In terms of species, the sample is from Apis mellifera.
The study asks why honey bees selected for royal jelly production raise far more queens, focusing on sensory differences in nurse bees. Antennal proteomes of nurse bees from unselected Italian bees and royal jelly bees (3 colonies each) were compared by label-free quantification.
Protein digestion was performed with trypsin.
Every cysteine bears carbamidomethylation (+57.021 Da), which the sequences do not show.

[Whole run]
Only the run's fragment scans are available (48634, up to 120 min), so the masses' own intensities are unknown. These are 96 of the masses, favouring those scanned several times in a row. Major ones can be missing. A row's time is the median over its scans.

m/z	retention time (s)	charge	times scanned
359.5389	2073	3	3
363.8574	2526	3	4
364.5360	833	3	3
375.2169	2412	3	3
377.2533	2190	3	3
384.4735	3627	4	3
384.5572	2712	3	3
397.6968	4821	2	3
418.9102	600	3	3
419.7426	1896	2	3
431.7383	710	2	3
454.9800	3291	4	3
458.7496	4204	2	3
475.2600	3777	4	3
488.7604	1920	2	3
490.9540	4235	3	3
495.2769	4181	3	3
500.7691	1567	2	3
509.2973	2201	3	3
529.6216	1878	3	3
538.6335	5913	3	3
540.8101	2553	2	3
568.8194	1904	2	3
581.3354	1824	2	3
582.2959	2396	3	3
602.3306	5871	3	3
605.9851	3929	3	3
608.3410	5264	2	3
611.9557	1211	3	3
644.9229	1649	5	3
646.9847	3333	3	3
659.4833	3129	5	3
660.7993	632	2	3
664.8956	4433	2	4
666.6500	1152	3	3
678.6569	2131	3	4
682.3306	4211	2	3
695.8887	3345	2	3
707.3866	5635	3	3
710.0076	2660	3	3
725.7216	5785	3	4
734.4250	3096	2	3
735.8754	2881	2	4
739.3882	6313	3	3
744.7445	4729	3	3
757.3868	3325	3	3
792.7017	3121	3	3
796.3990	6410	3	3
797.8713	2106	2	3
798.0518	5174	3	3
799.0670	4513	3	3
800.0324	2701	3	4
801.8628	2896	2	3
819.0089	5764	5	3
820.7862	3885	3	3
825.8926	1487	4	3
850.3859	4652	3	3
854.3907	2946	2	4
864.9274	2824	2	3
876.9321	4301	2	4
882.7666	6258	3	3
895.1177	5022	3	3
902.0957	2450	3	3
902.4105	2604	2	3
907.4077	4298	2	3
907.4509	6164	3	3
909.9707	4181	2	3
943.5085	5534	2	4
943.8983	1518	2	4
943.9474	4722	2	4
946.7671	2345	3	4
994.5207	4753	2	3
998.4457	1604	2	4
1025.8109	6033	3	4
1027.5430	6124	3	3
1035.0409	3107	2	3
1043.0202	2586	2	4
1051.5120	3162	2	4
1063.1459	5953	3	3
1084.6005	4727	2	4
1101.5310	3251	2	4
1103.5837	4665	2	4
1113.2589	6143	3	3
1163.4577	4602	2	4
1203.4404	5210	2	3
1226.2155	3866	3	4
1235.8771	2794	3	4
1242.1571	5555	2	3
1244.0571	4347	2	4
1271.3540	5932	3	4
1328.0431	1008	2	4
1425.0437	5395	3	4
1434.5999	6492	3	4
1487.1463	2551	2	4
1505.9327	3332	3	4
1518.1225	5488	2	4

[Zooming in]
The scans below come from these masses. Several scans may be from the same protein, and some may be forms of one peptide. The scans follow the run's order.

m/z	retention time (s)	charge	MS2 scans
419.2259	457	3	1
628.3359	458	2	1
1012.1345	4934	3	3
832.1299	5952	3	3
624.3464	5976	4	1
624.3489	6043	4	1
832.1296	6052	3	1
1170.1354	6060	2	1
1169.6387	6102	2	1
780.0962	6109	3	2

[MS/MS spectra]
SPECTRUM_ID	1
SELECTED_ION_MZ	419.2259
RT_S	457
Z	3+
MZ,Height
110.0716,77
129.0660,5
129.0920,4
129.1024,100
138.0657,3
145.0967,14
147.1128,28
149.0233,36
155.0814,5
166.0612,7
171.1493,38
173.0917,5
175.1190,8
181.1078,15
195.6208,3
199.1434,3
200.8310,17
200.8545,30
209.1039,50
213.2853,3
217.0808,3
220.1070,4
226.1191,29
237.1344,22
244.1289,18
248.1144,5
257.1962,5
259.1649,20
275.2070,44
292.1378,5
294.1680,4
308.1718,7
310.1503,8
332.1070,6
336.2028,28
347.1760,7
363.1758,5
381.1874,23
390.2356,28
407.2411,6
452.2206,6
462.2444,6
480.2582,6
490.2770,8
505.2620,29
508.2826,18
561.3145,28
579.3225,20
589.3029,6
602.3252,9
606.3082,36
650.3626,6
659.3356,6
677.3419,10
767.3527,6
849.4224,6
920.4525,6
Peptide candidates:
  VVHATAATDDKK (99%)
Source protein: Transcription factor BTF3 (LOC726620, A0A7M7L6B0)
Labelled peaks:
110.0716: imm. H
129.1024: y1-H2O
145.0967: internal-AT-CO
147.1128: y1
155.0814: internal-AT-H2O
171.1493: a2
173.0917: internal-AT
181.1078: internal-HA-CO
195.6208: y3++
199.1434: b2
209.1039: internal-HA
217.0808: internal-TD
237.1344: internal-VH
244.1289: y4-H2O++
257.1962: y2-H2O
275.2070: y2
292.1378: internal-HAT-H2O
308.1718: internal-VHA
310.1503: internal-HAT
332.1070: internal-TDD
336.2028: b3
381.1874: internal-HATA
390.2356: y3
407.2411: b4
452.2206: y9-NH3++
490.2770: b5-H2O
505.2620: y4
508.2826: b5
561.3145: b6-H2O
579.3225: b6
606.3082: y5
650.3626: b7
659.3356: y6-H2O
677.3419: y6
849.4224: y8
920.4525: y9

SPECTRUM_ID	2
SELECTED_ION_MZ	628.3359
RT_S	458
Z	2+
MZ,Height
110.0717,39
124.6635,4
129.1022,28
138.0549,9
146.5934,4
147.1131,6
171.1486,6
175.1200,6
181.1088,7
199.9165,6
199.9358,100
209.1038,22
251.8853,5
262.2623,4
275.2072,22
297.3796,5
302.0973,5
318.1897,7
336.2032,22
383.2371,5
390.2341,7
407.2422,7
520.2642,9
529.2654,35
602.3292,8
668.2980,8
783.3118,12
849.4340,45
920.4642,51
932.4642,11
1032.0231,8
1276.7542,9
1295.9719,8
Same neutral mass as scan 1, at another charge and at about the same time. The peaks in common include scan 1's b3, b4, y1, y2, y3, y8 and y9.
Peptide candidates:
  VVHATAATDDKK (99%)
Source protein: Transcription factor BTF3 (LOC726620, A0A7M7L6B0)
Labelled peaks:
110.0717: imm. H
129.1022: y1-H2O
147.1131: y1
171.1486: a2
181.1088: internal-HA-CO
209.1038: internal-HA
275.2072: y2
318.1897: b3-H2O
336.2032: b3
390.2341: y3
407.2422: b4
520.2642: y10-H2O++
529.2654: y10++
849.4340: y8
920.4642: y9

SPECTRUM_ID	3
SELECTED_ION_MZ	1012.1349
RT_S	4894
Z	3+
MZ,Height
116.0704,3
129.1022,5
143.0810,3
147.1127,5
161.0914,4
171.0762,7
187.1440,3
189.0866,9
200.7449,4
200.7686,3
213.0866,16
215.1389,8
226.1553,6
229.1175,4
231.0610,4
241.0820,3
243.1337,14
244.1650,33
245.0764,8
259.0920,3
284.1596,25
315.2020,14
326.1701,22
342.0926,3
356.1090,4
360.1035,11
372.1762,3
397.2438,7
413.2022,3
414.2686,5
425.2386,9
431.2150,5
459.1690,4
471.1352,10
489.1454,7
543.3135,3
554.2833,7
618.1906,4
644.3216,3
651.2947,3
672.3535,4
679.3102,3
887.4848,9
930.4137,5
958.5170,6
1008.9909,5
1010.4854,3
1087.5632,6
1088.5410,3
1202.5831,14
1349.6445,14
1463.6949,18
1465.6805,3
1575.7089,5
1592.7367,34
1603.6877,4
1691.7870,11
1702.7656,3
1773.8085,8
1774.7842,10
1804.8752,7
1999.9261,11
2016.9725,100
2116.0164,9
Peptide candidates:
  STLEEDDEVPDLVENFDEASKEEVAPK (99%)
Source protein: Transcription factor BTF3 (LOC726620, A0A7M7L6B0)
Labelled peaks:
129.1022: y1-H2O
147.1127: y1
161.0914: a2
171.0762: b2-H2O
187.1440: internal-TL-CO
189.0866: b2
213.0866: internal-PD
215.1389: internal-TL
226.1553: y2-H2O
229.1175: internal-EV
231.0610: internal-DD
241.0820: internal-EE-H2O
243.1337: internal-LE
244.1650: y2
245.0764: internal-ED
259.0920: internal-EE
284.1596: b3-H2O
315.2020: y3
326.1701: internal-EVP
342.0926: internal-EDD-H2O
360.1035: internal-EDD
372.1762: internal-LEE
397.2438: y4-NH3
413.2022: b4-H2O
414.2686: y4
425.2386: internal-VPDL
431.2150: b4
459.1690: internal-DDEV
489.1454: internal-EEDD
543.3135: y5
554.2833: internal-PDLVE
672.3535: y6
887.4848: y8
958.5170: y9
1008.9909: y18++
1087.5632: y10
1202.5831: y11
1349.6445: y12
1463.6949: y13
1465.6805: y26-NH3++
1575.7089: y14-NH3
1592.7367: y14
1691.7870: y15
1804.8752: y16
1999.9261: y18-NH3
2016.9725: y18
2116.0164: y19

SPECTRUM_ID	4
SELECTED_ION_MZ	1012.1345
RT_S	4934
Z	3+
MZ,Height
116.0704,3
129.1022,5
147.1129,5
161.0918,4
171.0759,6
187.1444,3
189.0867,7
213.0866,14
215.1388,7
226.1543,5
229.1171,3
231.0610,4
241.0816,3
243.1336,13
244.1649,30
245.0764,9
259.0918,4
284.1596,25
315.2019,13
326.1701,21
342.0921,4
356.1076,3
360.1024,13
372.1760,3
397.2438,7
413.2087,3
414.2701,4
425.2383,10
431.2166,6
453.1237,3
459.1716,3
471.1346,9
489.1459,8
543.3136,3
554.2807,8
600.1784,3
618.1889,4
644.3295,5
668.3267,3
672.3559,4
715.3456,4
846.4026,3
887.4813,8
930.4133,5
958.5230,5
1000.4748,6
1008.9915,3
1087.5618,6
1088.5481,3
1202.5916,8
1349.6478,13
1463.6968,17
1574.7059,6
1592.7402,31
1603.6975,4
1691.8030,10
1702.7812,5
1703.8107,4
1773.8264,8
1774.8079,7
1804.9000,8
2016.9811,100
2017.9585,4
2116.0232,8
Same precursor as scan 3. Recurring here: scan 3's y12, y13, y14, y15, y16, y18, y18++ and y19.
Peptide candidates:
  STLEEDDEVPDLVENFDEASKEEVAPK (99%)
Source protein: Transcription factor BTF3 (LOC726620, A0A7M7L6B0)
Labelled peaks:
129.1022: y1-H2O
147.1129: y1
161.0918: a2
171.0759: b2-H2O
187.1444: internal-TL-CO
189.0867: b2
213.0866: internal-PD
215.1388: internal-TL
226.1543: y2-H2O
229.1171: internal-EV
231.0610: internal-DD
241.0816: internal-EE-H2O
243.1336: internal-LE
244.1649: y2
245.0764: internal-ED
259.0918: internal-EE
284.1596: b3-H2O
315.2019: y3
326.1701: internal-EVP
342.0921: internal-EDD-H2O
360.1024: internal-EDD
372.1760: internal-LEE
397.2438: y4-NH3
414.2701: y4
425.2383: internal-VPDL
431.2166: b4
459.1716: internal-DDEV
489.1459: internal-EEDD
543.3136: y5
554.2807: internal-PDLVE
668.3267: internal-PDLVEN
672.3559: y6
846.4026: y15++
887.4813: y8
958.5230: y9
1000.4748: y18-NH3++
1008.9915: y18++
1087.5618: y10
1202.5916: y11
1349.6478: y12
1463.6968: y13
1592.7402: y14
1691.8030: y15
1804.9000: y16
2016.9811: y18
2116.0232: y19

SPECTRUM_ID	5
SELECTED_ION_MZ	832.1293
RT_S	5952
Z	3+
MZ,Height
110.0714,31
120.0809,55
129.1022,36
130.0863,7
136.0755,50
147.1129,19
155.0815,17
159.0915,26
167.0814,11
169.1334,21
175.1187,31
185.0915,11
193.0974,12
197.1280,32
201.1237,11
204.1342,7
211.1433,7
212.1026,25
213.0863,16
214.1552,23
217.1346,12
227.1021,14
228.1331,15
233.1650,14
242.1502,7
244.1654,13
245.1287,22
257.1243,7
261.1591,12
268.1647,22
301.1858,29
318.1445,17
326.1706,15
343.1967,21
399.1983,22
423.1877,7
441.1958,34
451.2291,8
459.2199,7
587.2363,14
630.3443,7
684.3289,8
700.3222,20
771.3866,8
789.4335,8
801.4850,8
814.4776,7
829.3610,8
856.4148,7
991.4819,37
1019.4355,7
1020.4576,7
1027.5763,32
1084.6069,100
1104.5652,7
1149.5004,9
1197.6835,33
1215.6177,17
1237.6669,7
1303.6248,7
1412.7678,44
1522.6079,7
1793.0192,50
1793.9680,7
Peptide candidates:
  QITDMLPGIISQLGPEGVTQLKR (90%)
Source protein: Transcription factor BTF3 (LOC726620, A0A7M7L6B0)
Labelled peaks:
175.1187: y1
214.1552: a2
242.1502: b2
268.1647: internal-LPG
326.1706: b3-NH3
343.1967: b3
441.1958: b4-NH3
684.3289: b6-H2O
789.4335: y22+++
801.4850: y7
856.4148: b8
1027.5763: y9
1084.6069: y10
1197.6835: y11
1412.7678: y13
1793.0192: y17

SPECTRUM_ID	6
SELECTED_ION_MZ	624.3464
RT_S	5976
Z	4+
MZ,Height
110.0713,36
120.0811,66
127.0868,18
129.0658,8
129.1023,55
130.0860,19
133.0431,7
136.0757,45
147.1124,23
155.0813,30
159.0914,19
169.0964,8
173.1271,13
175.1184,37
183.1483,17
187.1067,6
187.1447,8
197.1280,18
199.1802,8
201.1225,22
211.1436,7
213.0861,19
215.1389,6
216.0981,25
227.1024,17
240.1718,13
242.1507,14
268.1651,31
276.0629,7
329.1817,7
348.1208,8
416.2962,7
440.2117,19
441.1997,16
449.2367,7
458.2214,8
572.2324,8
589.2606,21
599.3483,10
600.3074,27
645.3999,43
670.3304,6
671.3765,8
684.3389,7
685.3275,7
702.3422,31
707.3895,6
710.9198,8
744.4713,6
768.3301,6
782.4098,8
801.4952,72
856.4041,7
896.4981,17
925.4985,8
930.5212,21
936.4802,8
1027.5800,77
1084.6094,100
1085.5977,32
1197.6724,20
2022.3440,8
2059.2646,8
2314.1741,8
The same neutral mass as scan 5, at another charge and at about the same time. Recurring here: that scan's b2, b8, y1, y7, y9, y10 and y11.
Peptide candidates:
  QITDMLPGIISQLGPEGVTQLKR (99%)
Source protein: Transcription factor BTF3 (LOC726620, A0A7M7L6B0)
Labelled peaks:
127.0868: internal-PG-CO
155.0813: internal-PG
173.1271: internal-IS-CO
175.1184: y1
183.1483: internal-LP-CO
187.1447: internal-IT-CO
197.1280: internal-IT-H2O
201.1225: internal-IS
211.1436: internal-LP
215.1389: internal-IT
216.0981: internal-SQ
227.1024: internal-PE
242.1507: b2
268.1651: internal-LPG
329.1817: internal-ISQ
348.1208: internal-TDM
416.2962: y3
440.2117: b4-H2O
441.1997: b4-NH3
458.2214: b4
572.2324: b5-NH3
589.2606: b5
599.3483: y11++
645.3999: y5
684.3389: b6-H2O
685.3275: b6-NH3
702.3422: b6
744.4713: y6
801.4952: y7
856.4041: b8
930.5212: y8
1027.5800: y9
1084.6094: y10
1197.6724: y11

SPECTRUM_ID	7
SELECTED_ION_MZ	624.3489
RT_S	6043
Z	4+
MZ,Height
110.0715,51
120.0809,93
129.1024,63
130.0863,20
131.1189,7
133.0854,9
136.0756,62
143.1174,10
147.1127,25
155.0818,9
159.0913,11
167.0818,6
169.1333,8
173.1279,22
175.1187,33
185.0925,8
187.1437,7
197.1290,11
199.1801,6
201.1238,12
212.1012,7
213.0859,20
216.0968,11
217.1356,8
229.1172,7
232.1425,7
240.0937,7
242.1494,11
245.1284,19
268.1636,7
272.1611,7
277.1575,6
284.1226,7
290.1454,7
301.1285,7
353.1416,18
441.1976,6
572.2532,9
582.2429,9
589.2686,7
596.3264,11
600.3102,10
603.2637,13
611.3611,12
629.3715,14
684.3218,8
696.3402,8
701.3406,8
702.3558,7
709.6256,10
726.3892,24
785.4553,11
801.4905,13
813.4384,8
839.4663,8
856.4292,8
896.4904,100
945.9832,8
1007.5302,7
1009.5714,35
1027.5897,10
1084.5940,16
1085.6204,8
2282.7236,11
Same neutral mass as scan 5, at another charge, but 2 min later. The peaks in common include that scan's b2, b8, y1, y7, y9 and y10.
Peptide candidates:
  QITDMLPGIISQLGPEGVTQLKR (90%)
Source protein: Transcription factor BTF3 (LOC726620, A0A7M7L6B0)
Labelled peaks:
175.1187: y1
242.1494: b2
441.1976: b4-NH3
589.2686: b5
702.3558: b6
801.4905: y7
856.4292: b8
1009.5714: y9-H2O
1027.5897: y9
1084.5940: y10

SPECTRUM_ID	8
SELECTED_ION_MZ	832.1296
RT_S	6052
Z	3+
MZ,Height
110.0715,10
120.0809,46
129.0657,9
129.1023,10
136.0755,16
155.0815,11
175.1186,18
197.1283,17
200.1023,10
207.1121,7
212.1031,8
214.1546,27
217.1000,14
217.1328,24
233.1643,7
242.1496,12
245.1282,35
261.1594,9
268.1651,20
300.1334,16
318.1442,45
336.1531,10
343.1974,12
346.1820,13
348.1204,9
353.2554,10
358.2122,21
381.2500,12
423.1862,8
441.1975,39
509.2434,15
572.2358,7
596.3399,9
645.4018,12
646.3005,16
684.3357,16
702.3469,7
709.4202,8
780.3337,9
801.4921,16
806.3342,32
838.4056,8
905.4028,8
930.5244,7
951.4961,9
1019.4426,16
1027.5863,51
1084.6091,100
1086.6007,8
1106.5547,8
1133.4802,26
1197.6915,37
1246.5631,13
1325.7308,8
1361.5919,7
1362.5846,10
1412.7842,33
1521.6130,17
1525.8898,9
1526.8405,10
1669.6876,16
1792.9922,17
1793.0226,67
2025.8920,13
Same neutral mass as scan 7, in a different charge state and at about the same time. Shared peaks include that scan's b2, b6, y1, y7, y9 and y10.
Peptide candidates:
  QITDMLPGIISQLGPEGVTQLKR (99%)
Source protein: Transcription factor BTF3 (LOC726620, A0A7M7L6B0)
Labelled peaks:
155.0815: internal-PG
175.1186: y1
214.1546: a2
242.1496: b2
268.1651: internal-LPG
343.1974: b3
348.1204: internal-TDM
381.2500: internal-LPGI
441.1975: b4-NH3
572.2358: b5-NH3
596.3399: internal-PGIISQ
645.4018: y5
684.3357: b6-H2O
702.3469: b6
801.4921: y7
838.4056: b8-H2O
951.4961: b9-H2O
1027.5863: y9
1084.6091: y10
1197.6915: y11
1412.7842: y13
1793.0226: y17
Looks chimeric with: FSTMPFLFCDINNVCHYGNR/3 at m/z 831.37, with b3 336.1531, y3 346.1820, y4 509.2434, y5 646.3005, y6 806.3342, y7 905.4028, y8 1019.4426, y9 1133.4802, y10 1246.5631, y11 1361.5919, y16 2025.8920

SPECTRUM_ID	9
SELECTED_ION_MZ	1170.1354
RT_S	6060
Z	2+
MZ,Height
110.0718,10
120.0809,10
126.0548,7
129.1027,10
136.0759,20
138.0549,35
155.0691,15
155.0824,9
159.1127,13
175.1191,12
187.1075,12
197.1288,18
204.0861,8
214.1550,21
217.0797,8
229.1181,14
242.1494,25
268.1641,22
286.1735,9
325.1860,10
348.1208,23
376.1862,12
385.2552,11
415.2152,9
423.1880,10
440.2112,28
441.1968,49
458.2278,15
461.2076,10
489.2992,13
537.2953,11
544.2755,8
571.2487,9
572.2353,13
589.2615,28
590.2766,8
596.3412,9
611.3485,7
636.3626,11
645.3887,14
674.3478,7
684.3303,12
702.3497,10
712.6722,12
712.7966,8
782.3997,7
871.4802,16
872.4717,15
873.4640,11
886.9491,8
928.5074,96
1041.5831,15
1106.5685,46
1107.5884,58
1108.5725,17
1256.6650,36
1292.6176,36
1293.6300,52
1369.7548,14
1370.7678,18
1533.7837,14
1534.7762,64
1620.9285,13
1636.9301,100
Peptide candidates:
  QITDMLPGIISQLGPEGVTQLK picked at isotope +1 (99%)
Source protein: Transcription factor BTF3 (LOC726620, A0A7M7L6B0)
Labelled peaks:
129.1027: y1-H2O
155.0824: internal-PG
214.1550: a2
217.0797: internal-TD
242.1494: b2
268.1641: internal-LPG
325.1860: b3-H2O
348.1208: internal-TDM
440.2112: b4-H2O
441.1968: b4-NH3
458.2278: b4
489.2992: y4
571.2487: b5-H2O
572.2353: b5-NH3
589.2615: b5
645.3887: y6
674.3478: a6
684.3303: b6-H2O
702.3497: b6
871.4802: y8
928.5074: y9
1041.5831: y10
1256.6650: y12
1369.7548: y13
1370.7678: y13 13C
1636.9301: y16

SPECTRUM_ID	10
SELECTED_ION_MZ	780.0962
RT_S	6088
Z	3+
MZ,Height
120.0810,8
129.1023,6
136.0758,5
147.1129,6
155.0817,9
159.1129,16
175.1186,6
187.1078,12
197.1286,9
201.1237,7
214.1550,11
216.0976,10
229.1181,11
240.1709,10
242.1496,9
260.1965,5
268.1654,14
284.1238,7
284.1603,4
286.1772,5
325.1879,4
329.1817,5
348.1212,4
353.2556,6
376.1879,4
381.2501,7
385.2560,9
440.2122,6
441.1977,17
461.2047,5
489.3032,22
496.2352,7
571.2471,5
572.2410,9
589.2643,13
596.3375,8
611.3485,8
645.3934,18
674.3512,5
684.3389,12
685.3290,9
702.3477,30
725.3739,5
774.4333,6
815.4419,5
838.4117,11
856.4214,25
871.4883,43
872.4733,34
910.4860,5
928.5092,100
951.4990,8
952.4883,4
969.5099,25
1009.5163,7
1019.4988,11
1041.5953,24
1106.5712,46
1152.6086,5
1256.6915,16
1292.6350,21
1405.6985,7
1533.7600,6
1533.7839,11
Against scan 6, this peptide measures about 156.09 Da lighter. Shared peaks include scan 6's b2, b5, b6 and b8. Moved by the same mass: that scan's y5 to 489.3032 (y4 here), y7 to 645.3934 (y6 here), y8 to 774.4333 (y7 here), y9 to 871.4883 (y8 here), y10 to 928.5092 (y9 here).
Peptide candidates:
  QITDMLPGIISQLGPEGVTQLK (99%)
Source protein: Transcription factor BTF3 (LOC726620, A0A7M7L6B0)
Labelled peaks:
129.1023: y1-H2O
147.1129: y1
155.0817: internal-PG
201.1237: internal-IS
214.1550: a2
216.0976: internal-SQ
242.1496: b2
260.1965: y2
268.1654: internal-LPG
284.1238: internal-GPE
286.1772: y5-NH3++
325.1879: b3-H2O
329.1817: internal-ISQ
348.1212: internal-TDM
381.2501: internal-LPGI
440.2122: b4-H2O
441.1977: b4-NH3
461.2047: internal-ITDM
489.3032: y4
572.2410: b5-NH3
589.2643: b5
596.3375: internal-PGIISQ
645.3934: y6
674.3512: a6
684.3389: b6-H2O
685.3290: b6-NH3
702.3477: b6
774.4333: y7
838.4117: b8-H2O
856.4214: b8
871.4883: y8
928.5092: y9
951.4990: b9-H2O
952.4883: b9-NH3
969.5099: b9
1041.5953: y10
1256.6915: y12

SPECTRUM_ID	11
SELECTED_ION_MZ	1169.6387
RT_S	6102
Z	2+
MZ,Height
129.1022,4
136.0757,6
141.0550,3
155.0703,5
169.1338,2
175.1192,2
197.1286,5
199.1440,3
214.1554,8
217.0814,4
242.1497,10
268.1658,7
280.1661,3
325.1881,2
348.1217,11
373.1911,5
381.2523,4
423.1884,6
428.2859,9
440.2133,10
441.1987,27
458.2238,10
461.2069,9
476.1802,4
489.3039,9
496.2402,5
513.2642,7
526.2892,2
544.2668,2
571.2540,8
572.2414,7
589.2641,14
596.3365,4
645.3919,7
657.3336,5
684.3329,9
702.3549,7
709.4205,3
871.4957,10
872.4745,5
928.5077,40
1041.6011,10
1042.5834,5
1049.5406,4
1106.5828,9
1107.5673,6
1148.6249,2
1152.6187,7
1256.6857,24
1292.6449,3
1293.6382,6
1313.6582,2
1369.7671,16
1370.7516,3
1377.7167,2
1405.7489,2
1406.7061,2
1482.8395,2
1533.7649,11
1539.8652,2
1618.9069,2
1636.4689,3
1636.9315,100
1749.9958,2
Same neutral mass as scan 10, at another charge and at about the same time. Shared peaks include scan 10's b5, b6, y4, y6, y8, y9, y10 and y12.
Peptide candidates:
  QITDMLPGIISQLGPEGVTQLK (99%)
Source protein: Transcription factor BTF3 (LOC726620, A0A7M7L6B0)
Labelled peaks:
129.1022: y1-H2O
214.1554: a2
217.0814: internal-TD
242.1497: b2
268.1658: internal-LPG
325.1881: b3-H2O
348.1217: internal-TDM
381.2523: internal-LPGI
440.2133: b4-H2O
441.1987: b4-NH3
458.2238: b4
461.2069: internal-ITDM
489.3039: y4
571.2540: b5-H2O
572.2414: b5-NH3
589.2641: b5
596.3365: internal-PGIISQ
645.3919: y6
684.3329: b6-H2O
702.3549: b6
871.4957: y8
928.5077: y9
1041.6011: y10
1256.6857: y12
1369.7671: y13
1482.8395: y14
1539.8652: y15
1618.9069: y16-H2O
1636.9315: y16
1749.9958: y17

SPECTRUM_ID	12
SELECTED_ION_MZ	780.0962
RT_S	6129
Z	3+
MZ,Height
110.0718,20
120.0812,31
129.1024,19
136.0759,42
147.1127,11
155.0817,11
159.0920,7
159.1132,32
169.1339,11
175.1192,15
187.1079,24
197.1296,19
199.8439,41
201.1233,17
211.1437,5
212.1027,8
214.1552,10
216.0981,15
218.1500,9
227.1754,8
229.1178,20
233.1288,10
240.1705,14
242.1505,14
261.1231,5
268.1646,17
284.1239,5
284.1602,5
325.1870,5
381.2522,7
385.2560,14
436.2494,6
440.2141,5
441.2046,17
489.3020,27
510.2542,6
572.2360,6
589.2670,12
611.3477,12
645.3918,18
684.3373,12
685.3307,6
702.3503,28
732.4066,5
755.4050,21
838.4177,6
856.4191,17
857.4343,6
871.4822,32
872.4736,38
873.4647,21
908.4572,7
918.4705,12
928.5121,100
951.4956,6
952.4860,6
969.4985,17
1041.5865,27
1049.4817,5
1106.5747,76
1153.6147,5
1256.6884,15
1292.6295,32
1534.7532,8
The same precursor as scan 10. The peaks in common include scan 10's b9, y1, y4, y6, y8, y9, y10 and y12.
Peptide candidates:
  QITDMLPGIISQLGPEGVTQLK (99%)
Source protein: Transcription factor BTF3 (LOC726620, A0A7M7L6B0)
Labelled peaks:
129.1024: y1-H2O
147.1127: y1
214.1552: a2
242.1505: b2
268.1646: internal-LPG
284.1239: internal-GPE
325.1870: b3-H2O
381.2522: internal-LPGI
436.2494: y8++
440.2141: b4-H2O
441.2046: b4-NH3
489.3020: y4
572.2360: b5-NH3
589.2670: b5
645.3918: y6
684.3373: b6-H2O
685.3307: b6-NH3
702.3503: b6
838.4177: b8-H2O
856.4191: b8
871.4822: y8
928.5121: y9
951.4956: b9-H2O
952.4860: b9-NH3
969.4985: b9
1041.5865: y10
1256.6884: y12

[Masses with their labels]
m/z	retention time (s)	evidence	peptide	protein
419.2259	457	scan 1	VVHATAATDDKK	Transcription factor BTF3 (A0A7M7L6B0)
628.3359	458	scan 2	VVHATAATDDKK	Transcription factor BTF3 (A0A7M7L6B0)
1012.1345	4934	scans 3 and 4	STLEEDDEVPDLVENFDEASKEEVAPK	Transcription factor BTF3 (A0A7M7L6B0)
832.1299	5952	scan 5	QITDMLPGIISQLGPEGVTQLKR	Transcription factor BTF3 (A0A7M7L6B0)
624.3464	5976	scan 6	QITDMLPGIISQLGPEGVTQLKR	Transcription factor BTF3 (A0A7M7L6B0)
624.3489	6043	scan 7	QITDMLPGIISQLGPEGVTQLKR	Transcription factor BTF3 (A0A7M7L6B0)
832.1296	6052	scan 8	QITDMLPGIISQLGPEGVTQLKR	Transcription factor BTF3 (A0A7M7L6B0)
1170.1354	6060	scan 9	QITDMLPGIISQLGPEGVTQLK picked at isotope +1	Transcription factor BTF3 (A0A7M7L6B0)
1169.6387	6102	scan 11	QITDMLPGIISQLGPEGVTQLK	Transcription factor BTF3 (A0A7M7L6B0)
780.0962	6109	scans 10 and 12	QITDMLPGIISQLGPEGVTQLK	Transcription factor BTF3 (A0A7M7L6B0)

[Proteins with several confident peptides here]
- Scans 1, 2, 3, 4, 5, 6, 7, 8, 9, 10, 11 and 12: 4 peptides of Transcription factor BTF3 (LOC726620, A0A7M7L6B0). These scans cover residues 27-38, 93-115 and 128-154 of its 186 residues.